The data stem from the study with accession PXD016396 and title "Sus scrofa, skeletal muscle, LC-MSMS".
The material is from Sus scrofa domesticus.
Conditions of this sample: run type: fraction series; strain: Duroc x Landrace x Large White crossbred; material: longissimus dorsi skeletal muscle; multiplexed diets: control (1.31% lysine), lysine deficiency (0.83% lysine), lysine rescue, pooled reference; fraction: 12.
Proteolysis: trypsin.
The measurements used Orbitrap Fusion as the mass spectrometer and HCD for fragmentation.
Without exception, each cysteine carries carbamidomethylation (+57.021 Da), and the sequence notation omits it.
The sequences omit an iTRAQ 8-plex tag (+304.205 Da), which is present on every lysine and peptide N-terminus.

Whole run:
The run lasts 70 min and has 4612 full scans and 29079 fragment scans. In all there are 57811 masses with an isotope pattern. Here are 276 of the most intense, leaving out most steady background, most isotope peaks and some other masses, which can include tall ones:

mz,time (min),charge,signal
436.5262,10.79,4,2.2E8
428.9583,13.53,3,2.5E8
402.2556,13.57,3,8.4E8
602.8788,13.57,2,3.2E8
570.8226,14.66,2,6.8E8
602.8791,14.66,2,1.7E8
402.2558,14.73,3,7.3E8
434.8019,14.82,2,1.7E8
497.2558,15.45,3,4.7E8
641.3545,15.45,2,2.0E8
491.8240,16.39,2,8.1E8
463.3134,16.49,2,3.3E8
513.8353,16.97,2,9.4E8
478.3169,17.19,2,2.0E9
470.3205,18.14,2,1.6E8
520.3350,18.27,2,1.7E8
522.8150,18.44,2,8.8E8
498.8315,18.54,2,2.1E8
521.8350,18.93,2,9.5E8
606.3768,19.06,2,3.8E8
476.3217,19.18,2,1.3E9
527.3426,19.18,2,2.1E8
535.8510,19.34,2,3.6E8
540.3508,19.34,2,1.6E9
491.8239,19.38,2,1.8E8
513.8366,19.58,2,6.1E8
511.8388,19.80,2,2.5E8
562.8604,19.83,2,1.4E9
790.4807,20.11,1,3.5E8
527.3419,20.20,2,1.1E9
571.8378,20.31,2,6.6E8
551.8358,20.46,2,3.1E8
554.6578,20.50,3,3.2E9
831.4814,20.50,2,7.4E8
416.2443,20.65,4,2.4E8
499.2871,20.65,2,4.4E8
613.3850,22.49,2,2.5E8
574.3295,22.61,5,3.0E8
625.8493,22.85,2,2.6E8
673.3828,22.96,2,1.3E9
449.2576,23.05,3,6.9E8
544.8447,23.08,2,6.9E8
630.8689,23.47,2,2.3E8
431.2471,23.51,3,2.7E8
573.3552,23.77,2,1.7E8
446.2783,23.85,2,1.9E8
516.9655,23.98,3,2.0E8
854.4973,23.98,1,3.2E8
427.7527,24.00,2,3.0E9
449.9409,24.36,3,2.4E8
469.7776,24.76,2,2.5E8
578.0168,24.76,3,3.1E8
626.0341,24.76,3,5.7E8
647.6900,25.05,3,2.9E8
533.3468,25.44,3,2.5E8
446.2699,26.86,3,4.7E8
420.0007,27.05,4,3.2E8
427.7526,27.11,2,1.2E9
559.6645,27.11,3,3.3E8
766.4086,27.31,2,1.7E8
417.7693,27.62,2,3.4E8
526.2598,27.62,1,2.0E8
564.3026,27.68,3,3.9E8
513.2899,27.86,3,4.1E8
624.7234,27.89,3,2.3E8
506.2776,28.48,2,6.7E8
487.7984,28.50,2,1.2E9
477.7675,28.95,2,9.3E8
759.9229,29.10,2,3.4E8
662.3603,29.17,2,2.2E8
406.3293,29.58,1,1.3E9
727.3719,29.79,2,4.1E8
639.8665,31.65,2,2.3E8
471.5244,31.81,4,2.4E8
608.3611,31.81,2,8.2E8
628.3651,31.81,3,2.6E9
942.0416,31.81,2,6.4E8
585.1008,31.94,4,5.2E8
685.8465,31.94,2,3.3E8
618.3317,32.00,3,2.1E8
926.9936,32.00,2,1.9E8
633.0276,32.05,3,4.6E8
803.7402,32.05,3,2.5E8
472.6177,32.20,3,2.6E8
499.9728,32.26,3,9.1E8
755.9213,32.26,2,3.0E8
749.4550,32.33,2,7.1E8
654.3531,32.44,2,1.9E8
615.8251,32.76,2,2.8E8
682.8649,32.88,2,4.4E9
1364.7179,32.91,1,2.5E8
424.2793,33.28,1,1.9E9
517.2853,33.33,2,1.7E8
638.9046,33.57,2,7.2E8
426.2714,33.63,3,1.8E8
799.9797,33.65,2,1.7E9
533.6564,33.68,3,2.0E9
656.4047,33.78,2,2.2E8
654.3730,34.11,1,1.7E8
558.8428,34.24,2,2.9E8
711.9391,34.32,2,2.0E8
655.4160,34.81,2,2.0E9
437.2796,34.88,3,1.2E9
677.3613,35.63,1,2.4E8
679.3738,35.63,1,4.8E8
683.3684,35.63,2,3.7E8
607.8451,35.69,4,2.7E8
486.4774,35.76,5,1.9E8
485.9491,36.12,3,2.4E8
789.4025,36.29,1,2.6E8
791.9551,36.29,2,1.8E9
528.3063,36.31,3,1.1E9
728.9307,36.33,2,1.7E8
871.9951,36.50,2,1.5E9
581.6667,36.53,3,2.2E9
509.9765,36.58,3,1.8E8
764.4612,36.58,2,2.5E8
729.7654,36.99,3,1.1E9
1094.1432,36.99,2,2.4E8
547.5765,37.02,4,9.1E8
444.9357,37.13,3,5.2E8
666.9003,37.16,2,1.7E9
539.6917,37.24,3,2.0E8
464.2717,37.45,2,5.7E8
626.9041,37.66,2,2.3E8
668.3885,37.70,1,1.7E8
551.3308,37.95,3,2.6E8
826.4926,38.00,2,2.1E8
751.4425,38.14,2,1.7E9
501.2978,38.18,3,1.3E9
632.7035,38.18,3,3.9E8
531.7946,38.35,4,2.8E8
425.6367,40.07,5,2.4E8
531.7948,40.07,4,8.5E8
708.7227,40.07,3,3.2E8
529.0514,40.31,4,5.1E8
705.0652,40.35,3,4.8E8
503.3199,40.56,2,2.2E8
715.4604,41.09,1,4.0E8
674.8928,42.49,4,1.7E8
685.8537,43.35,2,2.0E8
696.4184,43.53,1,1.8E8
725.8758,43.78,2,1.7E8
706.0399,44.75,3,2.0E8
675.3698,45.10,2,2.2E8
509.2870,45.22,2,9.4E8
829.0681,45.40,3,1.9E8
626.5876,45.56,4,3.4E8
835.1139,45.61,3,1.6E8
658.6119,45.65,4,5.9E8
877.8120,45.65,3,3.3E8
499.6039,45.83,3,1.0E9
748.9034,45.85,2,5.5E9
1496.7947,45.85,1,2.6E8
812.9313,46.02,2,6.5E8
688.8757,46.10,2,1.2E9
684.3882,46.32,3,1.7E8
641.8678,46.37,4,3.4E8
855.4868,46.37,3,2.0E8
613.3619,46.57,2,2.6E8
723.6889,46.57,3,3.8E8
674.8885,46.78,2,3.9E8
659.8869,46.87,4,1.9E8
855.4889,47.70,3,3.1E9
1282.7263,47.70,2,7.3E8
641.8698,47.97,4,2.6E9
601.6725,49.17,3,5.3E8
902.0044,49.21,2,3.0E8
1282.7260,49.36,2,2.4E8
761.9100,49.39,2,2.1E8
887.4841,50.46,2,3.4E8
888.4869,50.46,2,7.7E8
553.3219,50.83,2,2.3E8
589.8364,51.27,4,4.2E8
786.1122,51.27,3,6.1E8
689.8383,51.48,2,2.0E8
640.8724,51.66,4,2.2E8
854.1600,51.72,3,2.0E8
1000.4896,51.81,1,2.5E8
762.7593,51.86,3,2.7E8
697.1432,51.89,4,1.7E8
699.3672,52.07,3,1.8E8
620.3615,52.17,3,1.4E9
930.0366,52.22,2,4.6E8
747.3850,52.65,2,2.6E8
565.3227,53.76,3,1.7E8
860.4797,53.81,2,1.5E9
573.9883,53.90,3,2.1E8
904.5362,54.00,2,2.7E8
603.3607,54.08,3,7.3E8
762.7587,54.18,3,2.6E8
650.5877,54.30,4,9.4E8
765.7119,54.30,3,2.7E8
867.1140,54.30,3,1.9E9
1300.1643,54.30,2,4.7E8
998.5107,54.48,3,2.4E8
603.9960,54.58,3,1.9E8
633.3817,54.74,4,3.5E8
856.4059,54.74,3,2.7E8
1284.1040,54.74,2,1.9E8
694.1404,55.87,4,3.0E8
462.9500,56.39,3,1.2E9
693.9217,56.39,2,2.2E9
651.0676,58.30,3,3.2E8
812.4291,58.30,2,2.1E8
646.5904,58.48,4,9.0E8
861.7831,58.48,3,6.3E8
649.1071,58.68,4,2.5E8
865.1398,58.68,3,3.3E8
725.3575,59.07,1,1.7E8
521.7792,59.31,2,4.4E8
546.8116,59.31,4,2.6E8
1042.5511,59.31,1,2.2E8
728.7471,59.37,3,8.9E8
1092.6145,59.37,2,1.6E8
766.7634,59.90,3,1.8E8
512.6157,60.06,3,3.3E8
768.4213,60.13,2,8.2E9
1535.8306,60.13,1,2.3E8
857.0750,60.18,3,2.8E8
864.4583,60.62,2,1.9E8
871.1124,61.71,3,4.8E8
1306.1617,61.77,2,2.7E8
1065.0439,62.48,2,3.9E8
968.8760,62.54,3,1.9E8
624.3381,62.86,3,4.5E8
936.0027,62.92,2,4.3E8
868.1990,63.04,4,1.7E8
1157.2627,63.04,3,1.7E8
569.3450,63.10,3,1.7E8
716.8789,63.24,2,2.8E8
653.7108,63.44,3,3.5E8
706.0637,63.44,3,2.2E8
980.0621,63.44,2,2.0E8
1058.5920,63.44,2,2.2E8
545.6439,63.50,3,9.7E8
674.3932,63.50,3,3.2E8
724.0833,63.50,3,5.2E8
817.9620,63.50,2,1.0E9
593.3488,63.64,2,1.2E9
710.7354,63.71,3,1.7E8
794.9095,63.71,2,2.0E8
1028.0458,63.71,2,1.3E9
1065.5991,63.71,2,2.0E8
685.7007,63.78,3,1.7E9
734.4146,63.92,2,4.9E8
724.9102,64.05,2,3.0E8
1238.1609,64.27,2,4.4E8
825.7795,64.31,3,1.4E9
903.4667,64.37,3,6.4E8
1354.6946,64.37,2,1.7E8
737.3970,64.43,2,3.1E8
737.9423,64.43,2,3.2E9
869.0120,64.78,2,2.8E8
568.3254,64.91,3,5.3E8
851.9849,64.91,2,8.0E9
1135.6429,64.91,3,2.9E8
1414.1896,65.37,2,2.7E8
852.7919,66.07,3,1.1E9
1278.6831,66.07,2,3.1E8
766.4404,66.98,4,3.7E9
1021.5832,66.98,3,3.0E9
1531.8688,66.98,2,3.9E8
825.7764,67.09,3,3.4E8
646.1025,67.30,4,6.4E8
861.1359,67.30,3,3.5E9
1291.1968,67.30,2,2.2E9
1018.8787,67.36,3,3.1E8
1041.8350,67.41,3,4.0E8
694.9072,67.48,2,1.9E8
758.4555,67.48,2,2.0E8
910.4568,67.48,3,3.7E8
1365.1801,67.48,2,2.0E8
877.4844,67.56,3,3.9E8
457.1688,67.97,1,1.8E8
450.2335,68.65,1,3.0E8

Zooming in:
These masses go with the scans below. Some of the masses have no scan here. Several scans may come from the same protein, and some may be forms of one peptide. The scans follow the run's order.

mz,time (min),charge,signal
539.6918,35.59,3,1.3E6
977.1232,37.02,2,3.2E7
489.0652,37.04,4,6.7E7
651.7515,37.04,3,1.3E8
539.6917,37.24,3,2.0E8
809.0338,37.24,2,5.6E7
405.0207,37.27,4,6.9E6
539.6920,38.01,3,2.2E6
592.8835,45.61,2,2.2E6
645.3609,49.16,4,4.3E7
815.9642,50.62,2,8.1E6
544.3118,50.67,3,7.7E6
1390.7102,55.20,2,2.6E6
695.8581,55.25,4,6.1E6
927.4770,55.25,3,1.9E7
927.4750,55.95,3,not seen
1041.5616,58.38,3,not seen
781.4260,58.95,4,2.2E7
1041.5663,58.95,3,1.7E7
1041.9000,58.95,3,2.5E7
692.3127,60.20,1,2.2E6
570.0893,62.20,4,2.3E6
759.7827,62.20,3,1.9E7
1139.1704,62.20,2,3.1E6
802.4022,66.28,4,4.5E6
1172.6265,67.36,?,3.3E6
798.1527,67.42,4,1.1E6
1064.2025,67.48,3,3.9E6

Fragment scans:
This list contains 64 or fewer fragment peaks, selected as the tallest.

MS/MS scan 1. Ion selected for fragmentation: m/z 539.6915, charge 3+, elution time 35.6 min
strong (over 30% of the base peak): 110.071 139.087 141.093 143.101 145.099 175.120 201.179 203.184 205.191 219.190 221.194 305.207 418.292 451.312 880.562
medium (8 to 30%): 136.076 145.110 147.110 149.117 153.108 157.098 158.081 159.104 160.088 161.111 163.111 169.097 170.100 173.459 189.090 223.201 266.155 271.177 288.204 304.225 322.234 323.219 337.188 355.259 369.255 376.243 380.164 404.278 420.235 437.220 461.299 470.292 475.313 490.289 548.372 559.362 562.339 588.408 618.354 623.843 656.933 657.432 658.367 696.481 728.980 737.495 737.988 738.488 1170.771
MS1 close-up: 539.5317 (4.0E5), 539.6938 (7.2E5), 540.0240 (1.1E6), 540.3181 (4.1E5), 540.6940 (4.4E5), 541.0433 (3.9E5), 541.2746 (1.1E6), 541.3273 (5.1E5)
Explained peaks:
* 175.12 = y1
* 288.20 = y2
* 696.48 = y6
* 880.56 = y8
* 369.26 = b1^2+
* 461.30 = b3^2+
* 559.36 = b5^2+
* 271.18 = y2-17
* 656.93 = b7-17^2+
* 657.43 = b7-17^2+ isotope
Suggested sequence: KPSPVLVLR
Certainty: 0.98

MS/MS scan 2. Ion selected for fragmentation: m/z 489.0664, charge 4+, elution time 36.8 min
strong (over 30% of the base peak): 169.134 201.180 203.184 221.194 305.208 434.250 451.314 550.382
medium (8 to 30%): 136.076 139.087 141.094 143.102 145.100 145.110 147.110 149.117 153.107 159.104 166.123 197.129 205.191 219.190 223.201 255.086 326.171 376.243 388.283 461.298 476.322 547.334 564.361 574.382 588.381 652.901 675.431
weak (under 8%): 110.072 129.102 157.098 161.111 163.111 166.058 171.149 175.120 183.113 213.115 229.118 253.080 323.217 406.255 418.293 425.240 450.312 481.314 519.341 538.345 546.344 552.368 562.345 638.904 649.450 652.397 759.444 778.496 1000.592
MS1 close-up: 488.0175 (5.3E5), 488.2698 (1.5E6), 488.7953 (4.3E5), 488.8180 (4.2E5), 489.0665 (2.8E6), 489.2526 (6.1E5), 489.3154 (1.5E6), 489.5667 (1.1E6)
Explained peaks:
* 451.31 = y1
* 550.38 = y2
* 649.45 = y3
* 778.50 = y4
* 434.25 = b1
* 547.33 = b2
* 588.38 = b5^2+
* 652.90 = b6^2+
* 481.31 = b3-18^2+
* 406.26 = a1
* 519.34 = a2
* 326.17 = int(PVE)
* 305.21 = tag ion
Suggested sequence: ELKPVEVVK
Certainty: 0.99

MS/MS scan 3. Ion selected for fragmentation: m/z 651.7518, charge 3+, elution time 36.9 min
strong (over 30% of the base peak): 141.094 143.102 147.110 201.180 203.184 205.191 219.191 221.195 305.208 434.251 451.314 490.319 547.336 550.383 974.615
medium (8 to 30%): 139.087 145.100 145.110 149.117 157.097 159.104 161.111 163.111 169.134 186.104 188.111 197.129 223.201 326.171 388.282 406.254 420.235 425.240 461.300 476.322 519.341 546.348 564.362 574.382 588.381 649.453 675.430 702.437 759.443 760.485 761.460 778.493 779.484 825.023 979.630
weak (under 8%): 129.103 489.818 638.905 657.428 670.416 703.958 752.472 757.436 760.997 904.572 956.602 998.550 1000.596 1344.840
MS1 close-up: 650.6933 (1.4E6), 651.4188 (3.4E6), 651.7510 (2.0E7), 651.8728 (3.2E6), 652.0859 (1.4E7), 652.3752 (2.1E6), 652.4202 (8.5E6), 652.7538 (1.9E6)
Same neutral mass as scan 2, at another charge and at about the same time. Shared peaks include that scan's b1, b2, b5^2+, y1, y2, y3 and y4.
Explained peaks:
* 451.31 = y1
* 550.38 = y2
* 649.45 = y3
* 778.49 = y4
* 974.62 = y6
* 703.96 = y7^2+
* 434.25 = b1
* 547.34 = b2
* 979.63 = b3
* 490.32 = b3^2+
* 588.38 = b5^2+
* 702.44 = b7^2+
* 760.49 = y4-18
* 761.46 = y4-17
* 956.60 = y6-18
* 406.25 = a1
* 519.34 = a2
* 326.17 = int(PVE)
* 425.24 = int(PVEV)
Suggested sequence: ELKPVEVVK
Certainty: 0.99

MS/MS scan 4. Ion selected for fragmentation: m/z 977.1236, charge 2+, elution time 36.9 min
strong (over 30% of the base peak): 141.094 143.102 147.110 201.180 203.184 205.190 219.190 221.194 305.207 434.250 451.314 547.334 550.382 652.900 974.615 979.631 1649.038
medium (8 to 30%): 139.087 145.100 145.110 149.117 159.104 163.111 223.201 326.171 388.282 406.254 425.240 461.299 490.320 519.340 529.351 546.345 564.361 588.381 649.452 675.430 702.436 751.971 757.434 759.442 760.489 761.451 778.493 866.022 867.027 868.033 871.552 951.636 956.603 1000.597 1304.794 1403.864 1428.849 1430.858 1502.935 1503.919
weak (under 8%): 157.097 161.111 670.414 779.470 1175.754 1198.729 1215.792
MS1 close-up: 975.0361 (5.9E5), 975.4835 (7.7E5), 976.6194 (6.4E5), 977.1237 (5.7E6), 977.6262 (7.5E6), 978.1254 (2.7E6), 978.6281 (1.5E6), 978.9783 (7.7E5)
The same neutral mass as scan 3, at another charge and at about the same time. The peaks in common include that scan's b3, b5^2+, b7^2+, y1, y2, y3, y4 and y6.
Explained peaks:
* 451.31 = y1
* 550.38 = y2
* 649.45 = y3
* 778.49 = y4
* 974.62 = y6
* 434.25 = b1
* 547.33 = b2
* 979.63 = b3
* 1175.75 = b5
* 588.38 = b5^2+
* 1304.79 = b6
* 652.90 = b6^2+
* 1403.86 = b7
* 702.44 = b7^2+
* 1502.94 = b8
* 751.97 = b8^2+
* 760.49 = y4-18
* 956.60 = y6-18
* 406.25 = a1
* 519.34 = a2
* 951.64 = a3
* 326.17 = int(PVE)
* 425.24 = int(PVEV)
Suggested sequence: ELKPVEVVK
Certainty: 0.99

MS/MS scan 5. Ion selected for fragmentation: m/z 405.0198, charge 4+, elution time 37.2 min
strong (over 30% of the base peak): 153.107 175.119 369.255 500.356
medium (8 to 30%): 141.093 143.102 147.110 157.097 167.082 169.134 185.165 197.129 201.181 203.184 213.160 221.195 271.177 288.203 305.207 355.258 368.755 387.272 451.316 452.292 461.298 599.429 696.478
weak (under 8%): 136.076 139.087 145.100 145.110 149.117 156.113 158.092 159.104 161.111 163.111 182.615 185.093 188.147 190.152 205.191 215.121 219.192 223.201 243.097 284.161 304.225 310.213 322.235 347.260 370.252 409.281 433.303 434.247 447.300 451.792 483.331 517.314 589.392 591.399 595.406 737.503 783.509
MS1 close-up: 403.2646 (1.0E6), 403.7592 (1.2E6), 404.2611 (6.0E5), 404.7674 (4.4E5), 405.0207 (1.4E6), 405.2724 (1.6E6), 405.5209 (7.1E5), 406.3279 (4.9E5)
The same neutral mass as scan 1, in a different charge state, but 2 min later. The peaks in common include scan 1's y1, y2 and y6.
Explained peaks:
* 175.12 = y1
* 288.20 = y2
* 387.27 = y3
* 500.36 = y4
* 599.43 = y5
* 696.48 = y6
* 783.51 = y7
* 158.09 = y1-17
* 271.18 = y2-17
* 483.33 = y4-17
* 157.10 = int(PS-28)
* 167.08 = int(PS-18)
* 169.13 = int(PV-28)
* 185.09 = int(PS)
* 185.17 = int(VL-28)
* 197.13 = int(PV)
* 213.16 = int(VL)
* 284.16 = int(SPV)
* 310.21 = int(PVL)
* 409.28 = int(PVLV)
Suggested sequence: KPSPVLVLR
Certainty: 0.99

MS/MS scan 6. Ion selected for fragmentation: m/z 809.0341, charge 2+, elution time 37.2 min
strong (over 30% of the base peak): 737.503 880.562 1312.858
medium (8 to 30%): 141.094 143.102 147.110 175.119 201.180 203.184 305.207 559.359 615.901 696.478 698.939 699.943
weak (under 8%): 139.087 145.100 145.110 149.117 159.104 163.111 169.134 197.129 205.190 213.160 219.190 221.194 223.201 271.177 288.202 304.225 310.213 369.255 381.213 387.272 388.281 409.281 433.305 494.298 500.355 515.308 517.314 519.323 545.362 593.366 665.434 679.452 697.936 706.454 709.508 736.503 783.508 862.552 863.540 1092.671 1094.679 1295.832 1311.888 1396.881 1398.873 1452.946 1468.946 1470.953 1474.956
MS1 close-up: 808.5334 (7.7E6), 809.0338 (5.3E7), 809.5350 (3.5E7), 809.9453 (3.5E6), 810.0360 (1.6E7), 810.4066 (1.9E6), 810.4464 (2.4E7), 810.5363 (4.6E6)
Same neutral mass as scan 1, in a different charge state, but 2 min later. Shared peaks include scan 1's b5^2+, y1, y2, y6 and y8.
Explained peaks:
* 175.12 = y1
* 288.20 = y2
* 387.27 = y3
* 500.36 = y4
* 696.48 = y6
* 783.51 = y7
* 880.56 = y8
* 737.50 = b1
* 559.36 = b5^2+
* 615.90 = b6^2+
* 665.43 = b7^2+
* 271.18 = y2-17
* 679.45 = y6-17
* 862.55 = y8-18
* 863.54 = y8-17
* 1312.86 = b7-17
* 709.51 = a1
* 169.13 = int(PV-28)
* 197.13 = int(PV)
* 213.16 = int(VL)
* 310.21 = int(PVL)
* 381.21 = int(PSPV)
* 409.28 = int(PVLV)
* 494.30 = int(PSPVL)
* 593.37 = int(PSPVLV)
Suggested sequence: KPSPVLVLR
Certainty: 0.99

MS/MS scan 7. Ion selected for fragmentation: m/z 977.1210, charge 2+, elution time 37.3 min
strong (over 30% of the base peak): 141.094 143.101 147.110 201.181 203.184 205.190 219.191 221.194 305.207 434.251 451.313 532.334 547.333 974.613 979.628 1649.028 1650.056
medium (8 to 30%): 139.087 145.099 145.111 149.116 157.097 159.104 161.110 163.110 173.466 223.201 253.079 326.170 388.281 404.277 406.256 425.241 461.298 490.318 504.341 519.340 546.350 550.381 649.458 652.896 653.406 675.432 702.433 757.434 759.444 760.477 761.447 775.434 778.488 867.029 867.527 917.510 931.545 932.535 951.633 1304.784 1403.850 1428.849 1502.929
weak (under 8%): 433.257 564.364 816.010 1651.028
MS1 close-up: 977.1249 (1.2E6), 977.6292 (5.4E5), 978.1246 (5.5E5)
Same precursor as scan 4 and at about the same time. Shared peaks include scan 4's b6^2+, b7, b7^2+, b8, y1, y2, y4 and y6.
Explained peaks:
* 451.31 = y1
* 550.38 = y2
* 778.49 = y4
* 974.61 = y6
* 434.25 = b1
* 547.33 = b2
* 979.63 = b3
* 1304.78 = b6
* 652.90 = b6^2+
* 1403.85 = b7
* 702.43 = b7^2+
* 1502.93 = b8
* 760.48 = y4-18
* 406.26 = a1
* 519.34 = a2
* 951.63 = a3
* 326.17 = int(PVE)
* 305.21 = tag ion
Suggested sequence: ELKPVEVVK
Certainty: 0.99

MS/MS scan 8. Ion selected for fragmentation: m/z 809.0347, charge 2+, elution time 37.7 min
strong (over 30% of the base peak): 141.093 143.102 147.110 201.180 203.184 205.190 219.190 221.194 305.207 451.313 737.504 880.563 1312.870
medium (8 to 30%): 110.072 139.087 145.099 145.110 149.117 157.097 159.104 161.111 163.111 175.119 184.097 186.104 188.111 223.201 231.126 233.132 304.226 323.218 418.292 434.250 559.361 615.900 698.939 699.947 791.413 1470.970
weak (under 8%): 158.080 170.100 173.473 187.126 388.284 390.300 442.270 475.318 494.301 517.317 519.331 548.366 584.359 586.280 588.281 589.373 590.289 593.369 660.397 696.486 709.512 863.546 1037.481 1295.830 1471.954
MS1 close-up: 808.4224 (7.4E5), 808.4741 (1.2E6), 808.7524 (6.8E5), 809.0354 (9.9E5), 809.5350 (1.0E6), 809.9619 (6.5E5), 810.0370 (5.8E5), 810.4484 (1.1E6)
The same precursor as scan 6 and at about the same time. Shared peaks include scan 6's b1, b5^2+, b6^2+, y1, y6 and y8.
Explained peaks:
* 175.12 = y1
* 696.49 = y6
* 880.56 = y8
* 737.50 = b1
* 559.36 = b5^2+
* 615.90 = b6^2+
* 863.55 = y8-17
* 1312.87 = b7-17
* 709.51 = a1
* 593.37 = int(PSPVLV)
Suggested sequence: KPSPVLVLR
Certainty: 0.95

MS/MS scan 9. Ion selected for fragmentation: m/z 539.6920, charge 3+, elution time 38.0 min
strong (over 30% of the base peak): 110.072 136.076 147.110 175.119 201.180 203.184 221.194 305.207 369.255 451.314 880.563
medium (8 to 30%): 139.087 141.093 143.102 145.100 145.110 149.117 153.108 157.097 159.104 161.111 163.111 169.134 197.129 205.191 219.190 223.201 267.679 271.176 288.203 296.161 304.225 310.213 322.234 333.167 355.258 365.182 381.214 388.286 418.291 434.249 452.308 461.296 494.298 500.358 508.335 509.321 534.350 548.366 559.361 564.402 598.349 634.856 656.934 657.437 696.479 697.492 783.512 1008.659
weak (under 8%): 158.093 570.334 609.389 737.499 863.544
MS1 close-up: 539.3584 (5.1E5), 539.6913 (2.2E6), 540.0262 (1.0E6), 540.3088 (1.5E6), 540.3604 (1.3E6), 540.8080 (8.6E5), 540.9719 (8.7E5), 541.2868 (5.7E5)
Same neutral mass as scan 6, at another charge. Shared peaks include scan 6's b1, b5^2+, y1, y2, y4, y6, y7 and y8.
Explained peaks:
* 175.12 = y1
* 288.20 = y2
* 500.36 = y4
* 696.48 = y6
* 783.51 = y7
* 880.56 = y8
* 737.50 = b1
* 369.26 = b1^2+
* 461.30 = b3^2+
* 559.36 = b5^2+
* 158.09 = y1-17
* 271.18 = y2-17
* 863.54 = y8-17
* 656.93 = b7-17^2+
* 310.21 = int(PVL)
* 381.21 = int(PSPV)
* 494.30 = int(PSPVL)
* 657.44 = b7-17^2+ isotope
Suggested sequence: KPSPVLVLR
Certainty: 0.99

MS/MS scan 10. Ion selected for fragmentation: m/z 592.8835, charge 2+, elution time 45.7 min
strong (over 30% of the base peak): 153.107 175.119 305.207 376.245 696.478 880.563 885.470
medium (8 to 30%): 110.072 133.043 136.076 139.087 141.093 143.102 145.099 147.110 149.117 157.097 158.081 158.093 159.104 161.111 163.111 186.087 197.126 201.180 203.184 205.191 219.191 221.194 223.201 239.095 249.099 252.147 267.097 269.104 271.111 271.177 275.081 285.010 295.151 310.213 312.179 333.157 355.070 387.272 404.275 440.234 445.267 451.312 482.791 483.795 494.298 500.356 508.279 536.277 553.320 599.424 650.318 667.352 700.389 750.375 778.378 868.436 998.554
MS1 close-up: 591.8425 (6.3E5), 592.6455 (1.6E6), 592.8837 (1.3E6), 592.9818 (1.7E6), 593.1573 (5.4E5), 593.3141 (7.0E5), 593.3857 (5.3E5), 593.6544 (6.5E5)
Compared with scan 5, the neutral mass is about 432.30 Da lighter. Shared peaks include scan 5's y1, y3, y4, y5 and y6.
Explained peaks:
* 175.12 = y1
* 387.27 = y3
* 500.36 = y4
* 599.42 = y5
* 696.48 = y6
* 158.09 = y1-17
* 271.18 = y2-17
Suggested sequence: PSPVLVLR
Certainty: 0.90

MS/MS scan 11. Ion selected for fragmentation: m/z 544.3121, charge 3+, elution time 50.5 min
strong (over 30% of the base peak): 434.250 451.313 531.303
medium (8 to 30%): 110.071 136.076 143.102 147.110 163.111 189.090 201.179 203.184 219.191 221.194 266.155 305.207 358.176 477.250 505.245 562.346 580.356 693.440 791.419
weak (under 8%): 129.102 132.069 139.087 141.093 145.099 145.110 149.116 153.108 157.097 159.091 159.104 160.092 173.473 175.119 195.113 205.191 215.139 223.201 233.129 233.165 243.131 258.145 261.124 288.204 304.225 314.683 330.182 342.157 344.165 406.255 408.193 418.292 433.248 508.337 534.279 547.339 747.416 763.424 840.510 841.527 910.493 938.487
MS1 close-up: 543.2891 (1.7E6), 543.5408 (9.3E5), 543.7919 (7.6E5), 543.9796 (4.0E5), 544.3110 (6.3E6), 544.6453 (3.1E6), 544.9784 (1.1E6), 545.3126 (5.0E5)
Explained peaks:
* 451.31 = y1
* 580.36 = y2
* 693.44 = y3
* 840.51 = y4
* 434.25 = b1
* 531.30 = b2
* 791.42 = b4
* 938.49 = b5
* 562.35 = y2-18
* 406.26 = a1
* 763.42 = a4
* 910.49 = a5
* 195.11 = int(PP)
* 215.14 = int(LE-28)
* 243.13 = int(LE)
* 261.12 = int(PY)
* 358.18 = int(PPY)
* 505.25 = int(PPYF)
* 136.08 = imm(Y)
Suggested sequence: EPPYFLEK
Certainty: 0.99

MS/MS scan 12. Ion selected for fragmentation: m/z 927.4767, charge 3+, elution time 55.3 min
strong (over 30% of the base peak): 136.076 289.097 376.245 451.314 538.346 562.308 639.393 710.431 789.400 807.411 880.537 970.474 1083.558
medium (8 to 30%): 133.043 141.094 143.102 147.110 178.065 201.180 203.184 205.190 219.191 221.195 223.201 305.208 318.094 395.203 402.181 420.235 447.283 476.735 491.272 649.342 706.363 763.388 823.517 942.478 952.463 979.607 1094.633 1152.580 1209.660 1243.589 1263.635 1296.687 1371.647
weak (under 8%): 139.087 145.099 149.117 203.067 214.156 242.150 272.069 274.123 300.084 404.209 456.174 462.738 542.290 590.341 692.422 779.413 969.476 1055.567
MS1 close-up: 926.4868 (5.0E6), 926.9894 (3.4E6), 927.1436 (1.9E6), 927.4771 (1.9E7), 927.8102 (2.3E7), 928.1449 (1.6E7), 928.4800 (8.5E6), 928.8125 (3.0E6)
Explained peaks:
* 451.31 = y1
* 538.35 = y2
* 639.39 = y3
* 710.43 = y4
* 823.52 = y5
* 880.54 = y6
* 979.61 = y7
* 1094.63 = y8
* 1209.66 = y9
* 1296.69 = y10
* 376.25 = b1
* 447.28 = b2
* 562.31 = b3
* 649.34 = b4
* 706.36 = b5
* 807.41 = b6
* 970.47 = b7
* 1083.56 = b8
* 1243.59 = b9
* 1371.65 = b10
* 692.42 = y4-18
* 789.40 = b6-18
* 952.46 = b7-18
* 779.41 = a6
* 942.48 = a7
* 1055.57 = a8
* 203.07 = int(DS)
* 214.16 = int(QL-28)
* 242.15 = int(QL)
* 274.12 = int(IC)
* 289.10 = int(CQ)
* 300.08 = int(SN(deam)D-18)
* 318.09 = int(SN(deam)D)
* 402.18 = int(ICQ)
* 133.04 = imm(C(cam))
* 136.08 = imm(Y)
Suggested sequence: AADSGTYICQLSN(deam)DVGIATSK
Certainty: 0.90

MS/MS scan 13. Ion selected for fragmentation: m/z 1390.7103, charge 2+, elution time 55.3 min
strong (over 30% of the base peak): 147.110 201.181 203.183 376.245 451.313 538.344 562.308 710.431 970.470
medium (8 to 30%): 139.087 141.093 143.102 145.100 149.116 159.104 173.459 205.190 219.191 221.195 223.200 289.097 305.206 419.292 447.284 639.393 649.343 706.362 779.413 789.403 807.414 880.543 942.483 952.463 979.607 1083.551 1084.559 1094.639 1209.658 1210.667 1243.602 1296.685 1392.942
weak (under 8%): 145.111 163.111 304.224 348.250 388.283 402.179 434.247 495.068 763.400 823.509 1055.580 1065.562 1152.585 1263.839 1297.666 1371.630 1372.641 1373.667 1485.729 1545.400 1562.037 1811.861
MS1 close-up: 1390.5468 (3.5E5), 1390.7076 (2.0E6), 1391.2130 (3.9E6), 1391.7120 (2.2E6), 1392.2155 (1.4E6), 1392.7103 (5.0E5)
The same neutral mass as scan 12, in a different charge state and at about the same time. The peaks in common include scan 12's y3, y4, y5, y6, y7, y8, y9 and y10.
Explained peaks:
* 451.31 = y1
* 538.34 = y2
* 639.39 = y3
* 710.43 = y4
* 823.51 = y5
* 880.54 = y6
* 979.61 = y7
* 1094.64 = y8
* 1209.66 = y9
* 1296.69 = y10
* 376.25 = b1
* 447.28 = b2
* 562.31 = b3
* 649.34 = b4
* 706.36 = b5
* 807.41 = b6
* 970.47 = b7
* 1083.55 = b8
* 1243.60 = b9
* 1371.63 = b10
* 789.40 = b6-18
* 952.46 = b7-18
* 1065.56 = b8-18
* 348.25 = a1
* 419.29 = a2
* 779.41 = a6
* 289.10 = int(CQ)
* 402.18 = int(ICQ)
* 1084.56 = b8 isotope
* 1372.64 = b10 isotope
Suggested sequence: AADSGTYICQLSN(deam)DVGIATSK
Certainty: 0.90

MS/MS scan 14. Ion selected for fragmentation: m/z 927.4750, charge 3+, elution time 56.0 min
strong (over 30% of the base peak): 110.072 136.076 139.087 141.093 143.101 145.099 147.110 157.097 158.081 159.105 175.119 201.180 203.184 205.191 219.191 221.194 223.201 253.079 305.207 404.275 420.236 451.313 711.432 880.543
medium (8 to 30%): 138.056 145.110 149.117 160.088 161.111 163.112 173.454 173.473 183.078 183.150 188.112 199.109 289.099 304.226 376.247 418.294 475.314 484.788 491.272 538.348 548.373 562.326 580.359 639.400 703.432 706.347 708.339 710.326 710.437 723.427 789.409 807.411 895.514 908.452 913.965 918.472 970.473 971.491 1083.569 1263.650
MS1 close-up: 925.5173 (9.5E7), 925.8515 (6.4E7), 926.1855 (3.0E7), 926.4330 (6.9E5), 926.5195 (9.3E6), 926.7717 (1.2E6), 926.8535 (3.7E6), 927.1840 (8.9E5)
The same neutral mass as scan 13, in a different charge state. The peaks in common include scan 13's b6, b7, b8, y1, y2, y3, y4 and y6.
Explained peaks:
* 451.31 = y1
* 538.35 = y2
* 639.40 = y3
* 710.44 = y4
* 880.54 = y6
* 376.25 = b1
* 807.41 = b6
* 970.47 = b7
* 1083.57 = b8
* 789.41 = b6-18
* 136.08 = imm(Y)
Suggested sequence: AADSGTYICQLSN(deam)DVGIATSK
Certainty: 0.65
Close rivals: AADSGTYICQ(deam)LSNDVGIATSK (prob. 0.15); AADSGTYICQLSNDVGIATSK at M+1 (prob. 0.10)
The 1 Da shift has two readings: isotope or deamidation.

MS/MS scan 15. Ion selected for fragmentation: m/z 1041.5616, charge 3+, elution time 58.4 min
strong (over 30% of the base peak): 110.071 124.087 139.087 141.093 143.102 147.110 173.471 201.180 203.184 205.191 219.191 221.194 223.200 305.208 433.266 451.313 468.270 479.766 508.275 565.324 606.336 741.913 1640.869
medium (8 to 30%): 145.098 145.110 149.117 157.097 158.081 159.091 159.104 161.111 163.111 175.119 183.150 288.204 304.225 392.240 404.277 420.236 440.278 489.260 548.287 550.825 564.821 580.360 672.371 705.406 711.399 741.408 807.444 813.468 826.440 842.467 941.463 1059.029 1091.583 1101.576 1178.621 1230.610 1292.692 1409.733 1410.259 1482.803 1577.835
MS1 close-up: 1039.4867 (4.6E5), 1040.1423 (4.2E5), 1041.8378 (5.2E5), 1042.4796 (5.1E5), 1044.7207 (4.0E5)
Explained peaks:
* 175.12 = y1
* 288.20 = y2
* 672.37 = y6
* 842.47 = y8
* 1101.58 = y10
* 1230.61 = y11
* 1640.87 = y15
* 392.24 = b1
* 606.34 = b3
* 705.41 = b4
* 1482.80 = b8
* 741.91 = b8^2+
* 1091.58 = b14^2+
* 1409.73 = b21-17^2+
Suggested sequence: SVDVTEKDPVTLECVVAGTPELR
Certainty: 0.99

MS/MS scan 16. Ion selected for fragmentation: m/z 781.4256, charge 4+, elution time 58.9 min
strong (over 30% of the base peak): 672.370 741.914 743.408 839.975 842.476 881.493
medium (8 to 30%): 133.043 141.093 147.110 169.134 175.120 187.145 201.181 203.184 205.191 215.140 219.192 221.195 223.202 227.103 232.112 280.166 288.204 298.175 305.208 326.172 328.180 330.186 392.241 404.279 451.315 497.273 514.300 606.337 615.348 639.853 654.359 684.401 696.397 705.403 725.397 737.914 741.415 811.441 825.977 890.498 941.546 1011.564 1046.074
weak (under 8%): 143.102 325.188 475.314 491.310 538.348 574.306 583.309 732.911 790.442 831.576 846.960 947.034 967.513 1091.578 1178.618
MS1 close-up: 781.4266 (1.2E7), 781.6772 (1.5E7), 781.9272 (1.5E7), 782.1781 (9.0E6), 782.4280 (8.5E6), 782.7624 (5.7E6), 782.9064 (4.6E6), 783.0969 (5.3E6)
Same neutral mass as scan 15, at another charge and at about the same time. The peaks in common include scan 15's b3, b4, b8^2+, b14^2+, y1, y2, y6 and y8.
Explained peaks:
* 175.12 = y1
* 288.20 = y2
* 514.30 = y4
* 615.35 = y5
* 672.37 = y6
* 743.41 = y7
* 842.48 = y8
* 941.55 = y9
* 392.24 = b1
* 491.31 = b2
* 606.34 = b3
* 705.40 = b4
* 684.40 = b7^2+
* 741.91 = b8^2+
* 790.44 = b9^2+
* 839.98 = b10^2+
* 890.50 = b11^2+
* 947.03 = b12^2+
* 1011.56 = b13^2+
* 1091.58 = b14^2+
* 497.27 = y4-17
* 654.36 = y6-18
* 328.18 = y6-17^2+
* 725.40 = y7-18
* 732.91 = b8-18^2+
* 881.49 = b11-18^2+
* 187.15 = int(TL-28)
* 215.14 = int(TL)
* 227.10 = int(PE)
* 280.17 = int(PVT-18)
* 298.18 = int(PVT)
* 133.04 = imm(C(cam))
Suggested sequence: SVDVTEKDPVTLECVVAGTPELR
Certainty: 0.99

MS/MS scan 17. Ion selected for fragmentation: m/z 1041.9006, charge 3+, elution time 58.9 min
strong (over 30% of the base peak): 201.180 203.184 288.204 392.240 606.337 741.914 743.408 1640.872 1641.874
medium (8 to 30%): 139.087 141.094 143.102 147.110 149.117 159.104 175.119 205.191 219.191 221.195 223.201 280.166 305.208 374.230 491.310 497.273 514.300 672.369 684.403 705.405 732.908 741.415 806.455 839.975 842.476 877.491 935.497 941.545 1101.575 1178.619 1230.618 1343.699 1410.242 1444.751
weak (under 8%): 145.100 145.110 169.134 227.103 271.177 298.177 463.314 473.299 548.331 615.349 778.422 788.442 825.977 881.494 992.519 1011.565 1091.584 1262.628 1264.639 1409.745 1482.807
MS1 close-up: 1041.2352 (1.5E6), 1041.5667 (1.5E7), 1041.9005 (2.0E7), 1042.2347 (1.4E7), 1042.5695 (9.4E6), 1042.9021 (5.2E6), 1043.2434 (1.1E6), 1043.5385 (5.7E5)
Explained peaks:
* 175.12 = y1
* 288.20 = y2
* 514.30 = y4
* 615.35 = y5
* 672.37 = y6
* 743.41 = y7
* 842.48 = y8
* 941.55 = y9
* 1101.58 = y10
* 1230.62 = y11
* 1343.70 = y12
* 1444.75 = y13
* 1640.87 = y15
* 392.24 = b1
* 491.31 = b2
* 606.34 = b3
* 705.41 = b4
* 806.46 = b5
* 935.50 = b6
* 684.40 = b7^2+
* 741.91 = b8^2+
* 839.98 = b10^2+
* 1011.57 = b13^2+
* 1091.58 = b14^2+
* 271.18 = y2-17
* 497.27 = y4-17
* 473.30 = b2-18
* 788.44 = b5-18
* 732.91 = b8-18^2+
* 881.49 = b11-18^2+
* 1409.75 = b21-17^2+
* 463.31 = a2
* 227.10 = int(PE)
* 280.17 = int(PVT-18)
* 298.18 = int(PVT)
* 778.42 = int(TEKD)
* 1410.24 = b21-17^2+ isotope
* 1641.87 = y15 isotope
Suggested sequence: SVDVTEKDPVTLECVVAGTPELR at M+1
Certainty: 0.99

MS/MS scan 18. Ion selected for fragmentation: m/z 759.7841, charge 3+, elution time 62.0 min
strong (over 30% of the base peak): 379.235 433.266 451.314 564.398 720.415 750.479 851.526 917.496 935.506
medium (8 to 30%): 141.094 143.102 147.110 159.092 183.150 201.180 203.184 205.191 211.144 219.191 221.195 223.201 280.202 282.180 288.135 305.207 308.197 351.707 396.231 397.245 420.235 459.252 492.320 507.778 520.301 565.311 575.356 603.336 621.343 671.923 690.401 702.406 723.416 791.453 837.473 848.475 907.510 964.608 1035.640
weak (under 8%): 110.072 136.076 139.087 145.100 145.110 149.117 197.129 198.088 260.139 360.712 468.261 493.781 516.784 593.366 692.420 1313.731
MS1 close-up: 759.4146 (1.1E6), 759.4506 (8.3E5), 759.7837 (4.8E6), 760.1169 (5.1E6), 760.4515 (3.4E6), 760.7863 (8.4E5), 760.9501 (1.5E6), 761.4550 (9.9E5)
Explained peaks:
* 451.31 = y1
* 564.40 = y2
* 750.48 = y3
* 851.53 = y4
* 964.61 = y5
* 1035.64 = y6
* 671.92 = y9^2+
* 433.27 = b1
* 520.30 = b2
* 621.34 = b3
* 720.42 = b4
* 791.45 = b5
* 848.48 = b6
* 935.51 = b7
* 1313.73 = b11
* 603.34 = b3-18
* 702.41 = b4-18
* 917.50 = b7-18
* 692.42 = a4
* 907.51 = a7
* 183.15 = int(PI-28)
* 211.14 = int(PI)
* 260.14 = int(TW-28)
* 282.18 = int(PIA)
* 288.14 = int(TW)
* 308.20 = int(PPI)
* 379.24 = int(PPIA)
* 593.37 = int(PPIAIT)
* 159.09 = imm(W)
Suggested sequence: QSTVAGSPPIAITWLK
Certainty: 0.99

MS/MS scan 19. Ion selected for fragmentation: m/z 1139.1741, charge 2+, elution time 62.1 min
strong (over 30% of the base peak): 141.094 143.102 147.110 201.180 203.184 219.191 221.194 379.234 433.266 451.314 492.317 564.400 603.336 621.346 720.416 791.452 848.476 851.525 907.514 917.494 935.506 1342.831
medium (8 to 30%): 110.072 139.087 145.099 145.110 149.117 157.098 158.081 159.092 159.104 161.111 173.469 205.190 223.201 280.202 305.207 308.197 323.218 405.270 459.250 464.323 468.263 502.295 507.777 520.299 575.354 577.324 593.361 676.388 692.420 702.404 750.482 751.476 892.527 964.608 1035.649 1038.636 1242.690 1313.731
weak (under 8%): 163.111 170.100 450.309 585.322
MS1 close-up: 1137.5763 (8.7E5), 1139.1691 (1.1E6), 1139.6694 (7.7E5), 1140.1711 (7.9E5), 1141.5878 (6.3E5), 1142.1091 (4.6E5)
Same neutral mass as scan 18, in a different charge state and at about the same time. The peaks in common include that scan's b7, b11, y1, y2, y3, y4, y5 and y6.
Explained peaks:
* 451.31 = y1
* 564.40 = y2
* 750.48 = y3
* 851.53 = y4
* 964.61 = y5
* 1035.65 = y6
* 1342.83 = y9
* 433.27 = b1
* 520.30 = b2
* 621.35 = b3
* 720.42 = b4
* 791.45 = b5
* 848.48 = b6
* 935.51 = b7
* 1242.69 = b10
* 1313.73 = b11
* 502.30 = b2-18
* 603.34 = b3-18
* 702.40 = b4-18
* 917.49 = b7-18
* 405.27 = a1
* 692.42 = a4
* 907.51 = a7
* 308.20 = int(PPI)
* 379.23 = int(PPIA)
* 492.32 = int(PPIAI)
* 593.36 = int(PPIAIT)
* 159.09 = imm(W)
Suggested sequence: QSTVAGSPPIAITWLK
Certainty: 0.99

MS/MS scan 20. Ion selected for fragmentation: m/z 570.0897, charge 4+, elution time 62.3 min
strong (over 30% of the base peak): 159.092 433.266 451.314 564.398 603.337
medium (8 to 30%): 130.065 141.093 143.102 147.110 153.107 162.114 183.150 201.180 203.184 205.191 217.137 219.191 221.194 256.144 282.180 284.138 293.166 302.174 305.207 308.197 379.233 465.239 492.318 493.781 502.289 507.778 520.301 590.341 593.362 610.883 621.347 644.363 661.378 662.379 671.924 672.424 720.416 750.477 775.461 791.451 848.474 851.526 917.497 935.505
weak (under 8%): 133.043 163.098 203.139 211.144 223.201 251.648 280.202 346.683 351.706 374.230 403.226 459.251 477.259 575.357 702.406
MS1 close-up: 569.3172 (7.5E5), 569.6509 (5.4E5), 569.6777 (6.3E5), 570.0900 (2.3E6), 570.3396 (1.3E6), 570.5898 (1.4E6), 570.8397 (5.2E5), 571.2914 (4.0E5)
The same neutral mass as scan 18, at another charge and at about the same time. Shared peaks include scan 18's b5, b6, b7, y1, y2, y3, y4 and y9^2+.
Explained peaks:
* 451.31 = y1
* 564.40 = y2
* 750.48 = y3
* 851.53 = y4
* 671.92 = y9^2+
* 433.27 = b1
* 520.30 = b2
* 621.35 = b3
* 720.42 = b4
* 791.45 = b5
* 848.47 = b6
* 935.51 = b7
* 502.29 = b2-18
* 603.34 = b3-18
* 702.41 = b4-18
* 917.50 = b7-18
* 183.15 = int(PI-28)
* 211.14 = int(PI)
* 282.18 = int(PIA)
* 308.20 = int(PPI)
* 379.23 = int(PPIA)
* 492.32 = int(PPIAI)
* 593.36 = int(PPIAIT)
* 159.09 = imm(W)
* 672.42 = y9^2+ isotope
Suggested sequence: QSTVAGSPPIAITWLK
Certainty: 0.99

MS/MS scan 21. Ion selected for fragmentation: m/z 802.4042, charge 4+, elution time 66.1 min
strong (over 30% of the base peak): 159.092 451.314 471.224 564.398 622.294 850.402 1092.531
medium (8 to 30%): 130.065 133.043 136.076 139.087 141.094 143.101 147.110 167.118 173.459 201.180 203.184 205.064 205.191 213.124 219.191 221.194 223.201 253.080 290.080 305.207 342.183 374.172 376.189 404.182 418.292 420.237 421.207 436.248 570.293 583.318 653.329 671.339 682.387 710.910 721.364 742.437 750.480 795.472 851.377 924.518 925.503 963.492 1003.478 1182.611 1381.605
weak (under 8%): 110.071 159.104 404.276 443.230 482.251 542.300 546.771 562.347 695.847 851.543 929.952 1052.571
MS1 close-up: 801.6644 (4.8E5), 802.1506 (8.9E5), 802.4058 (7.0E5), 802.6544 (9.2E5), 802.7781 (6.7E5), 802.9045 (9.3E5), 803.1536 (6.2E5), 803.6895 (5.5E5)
Explained peaks:
* 451.31 = y1
* 564.40 = y2
* 750.48 = y3
* 710.91 = y9^2+
* 420.24 = b1
* 622.29 = b3
* 721.36 = b4
* 850.40 = b5
* 963.49 = b6
* 1092.53 = b7
* 1381.61 = b9
* 342.18 = int(PPF)
* 374.17 = int(PFE)
* 443.23 = int(TPPF)
* 471.22 = int(PPFE)
* 570.29 = int(PPFEV)
* 671.34 = int(PPFEVT)
* 133.04 = imm(C(cam))
* 159.09 = imm(W)
Suggested sequence: DSDVELECEVM(ox)GTPPFEVTWLK at M+1
Certainty: 0.90

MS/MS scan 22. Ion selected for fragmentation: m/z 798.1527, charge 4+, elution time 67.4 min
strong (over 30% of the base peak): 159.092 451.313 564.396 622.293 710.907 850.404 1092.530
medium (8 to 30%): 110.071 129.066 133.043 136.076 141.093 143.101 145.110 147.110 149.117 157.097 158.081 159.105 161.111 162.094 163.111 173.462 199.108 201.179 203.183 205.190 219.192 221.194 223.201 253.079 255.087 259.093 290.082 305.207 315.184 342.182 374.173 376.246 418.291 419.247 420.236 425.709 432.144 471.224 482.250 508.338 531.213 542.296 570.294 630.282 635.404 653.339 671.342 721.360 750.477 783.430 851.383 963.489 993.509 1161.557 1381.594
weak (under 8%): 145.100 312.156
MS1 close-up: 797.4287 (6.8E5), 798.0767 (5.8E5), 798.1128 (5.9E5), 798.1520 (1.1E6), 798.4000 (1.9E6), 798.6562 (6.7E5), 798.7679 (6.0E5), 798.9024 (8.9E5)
Explained peaks:
* 451.31 = y1
* 564.40 = y2
* 750.48 = y3
* 710.91 = y9^2+
* 420.24 = b1
* 622.29 = b3
* 721.36 = b4
* 850.40 = b5
* 963.49 = b6
* 1092.53 = b7
* 1381.59 = b9
* 133.04 = imm(C(cam))
* 159.09 = imm(W)
Suggested sequence: DSDVELECEVMGTPPFEVTWLK
Certainty: 0.99

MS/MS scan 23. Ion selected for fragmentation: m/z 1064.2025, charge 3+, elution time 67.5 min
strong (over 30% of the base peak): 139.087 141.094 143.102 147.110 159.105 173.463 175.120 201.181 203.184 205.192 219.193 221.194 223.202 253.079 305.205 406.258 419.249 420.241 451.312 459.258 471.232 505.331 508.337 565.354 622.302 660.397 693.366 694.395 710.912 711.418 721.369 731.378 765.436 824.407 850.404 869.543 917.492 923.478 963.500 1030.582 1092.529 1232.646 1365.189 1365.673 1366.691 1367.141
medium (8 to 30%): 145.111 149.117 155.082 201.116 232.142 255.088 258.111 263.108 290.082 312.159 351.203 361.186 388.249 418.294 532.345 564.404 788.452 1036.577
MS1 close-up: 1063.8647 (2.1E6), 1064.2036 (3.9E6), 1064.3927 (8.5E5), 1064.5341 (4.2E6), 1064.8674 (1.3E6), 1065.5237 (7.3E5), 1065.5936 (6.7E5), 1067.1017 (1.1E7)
Explained peaks:
* 451.31 = y1
* 564.40 = y2
* 710.91 = y9^2+
* 420.24 = b1
* 622.30 = b3
* 721.37 = b4
* 850.40 = b5
* 963.50 = b6
* 1092.53 = b7
* 711.42 = y9^2+ isotope
Suggested sequence: DSDVELECEVMGTPPFEVTWLK at M+1
Certainty: 0.90

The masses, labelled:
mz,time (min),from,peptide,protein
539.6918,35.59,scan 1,KPSPVLVLR,Titin (A0A480SN35)
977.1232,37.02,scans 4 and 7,ELKPVEVVK,Titin (A0A480SN35)
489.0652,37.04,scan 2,ELKPVEVVK,Titin (A0A480SN35)
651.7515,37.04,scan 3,ELKPVEVVK,Titin (A0A480SN35)
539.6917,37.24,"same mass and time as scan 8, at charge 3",KPSPVLVLR,Titin (A0A480SN35)
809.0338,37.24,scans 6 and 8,KPSPVLVLR,Titin (A0A480SN35)
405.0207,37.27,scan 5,KPSPVLVLR,Titin (A0A480SN35)
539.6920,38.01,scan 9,KPSPVLVLR,Titin (A0A480SN35)
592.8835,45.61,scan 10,PSPVLVLR,Titin (A0A480SN35)
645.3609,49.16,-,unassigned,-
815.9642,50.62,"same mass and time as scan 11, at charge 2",EPPYFLEK,Titin (A0A480SN35)
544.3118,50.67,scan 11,EPPYFLEK,Titin (A0A480SN35)
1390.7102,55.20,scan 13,AADSGTYICQLSN(deam)DVGIATSK,Titin (A0A480SN35)
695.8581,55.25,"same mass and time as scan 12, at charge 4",AADSGTYICQLSN(deam)DVGIATSK,Titin (A0A480SN35)
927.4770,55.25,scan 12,AADSGTYICQLSN(deam)DVGIATSK,Titin (A0A480SN35)
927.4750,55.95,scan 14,AADSGTYICQLSN(deam)DVGIATSK (uncertain),Titin (A0A480SN35)
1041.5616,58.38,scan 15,SVDVTEKDPVTLECVVAGTPELR,Titin (A0A480SN35)
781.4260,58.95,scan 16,SVDVTEKDPVTLECVVAGTPELR,Titin (A0A480SN35)
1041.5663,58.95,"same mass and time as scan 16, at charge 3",SVDVTEKDPVTLECVVAGTPELR,Titin (A0A480SN35)
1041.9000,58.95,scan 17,SVDVTEKDPVTLECVVAGTPELR at M+1,Titin (A0A480SN35)
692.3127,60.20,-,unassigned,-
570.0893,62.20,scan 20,QSTVAGSPPIAITWLK,Titin (A0A480SN35)
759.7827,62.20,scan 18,QSTVAGSPPIAITWLK,Titin (A0A480SN35)
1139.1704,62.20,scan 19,QSTVAGSPPIAITWLK,Titin (A0A480SN35)
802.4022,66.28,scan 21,DSDVELECEVM(ox)GTPPFEVTWLK at M+1,Titin (A0A480SN35)
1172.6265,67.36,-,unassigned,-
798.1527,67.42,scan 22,DSDVELECEVMGTPPFEVTWLK,Titin (A0A480SN35)
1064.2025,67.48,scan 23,DSDVELECEVMGTPPFEVTWLK at M+1,Titin (A0A480SN35)

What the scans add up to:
- Scans 1, 2, 3, 4, 5, 6, 7, 8, 9, 10, 11, 12, 13, 14, 15, 16, 17, 18, 19, 20, 21, 22 and 23: 8 peptides of Titin (A0A480SN35). These scans cover residues 233-240, 299-319, 333-341, 427-457, 535-550 and 616-638 of its 28113 residues.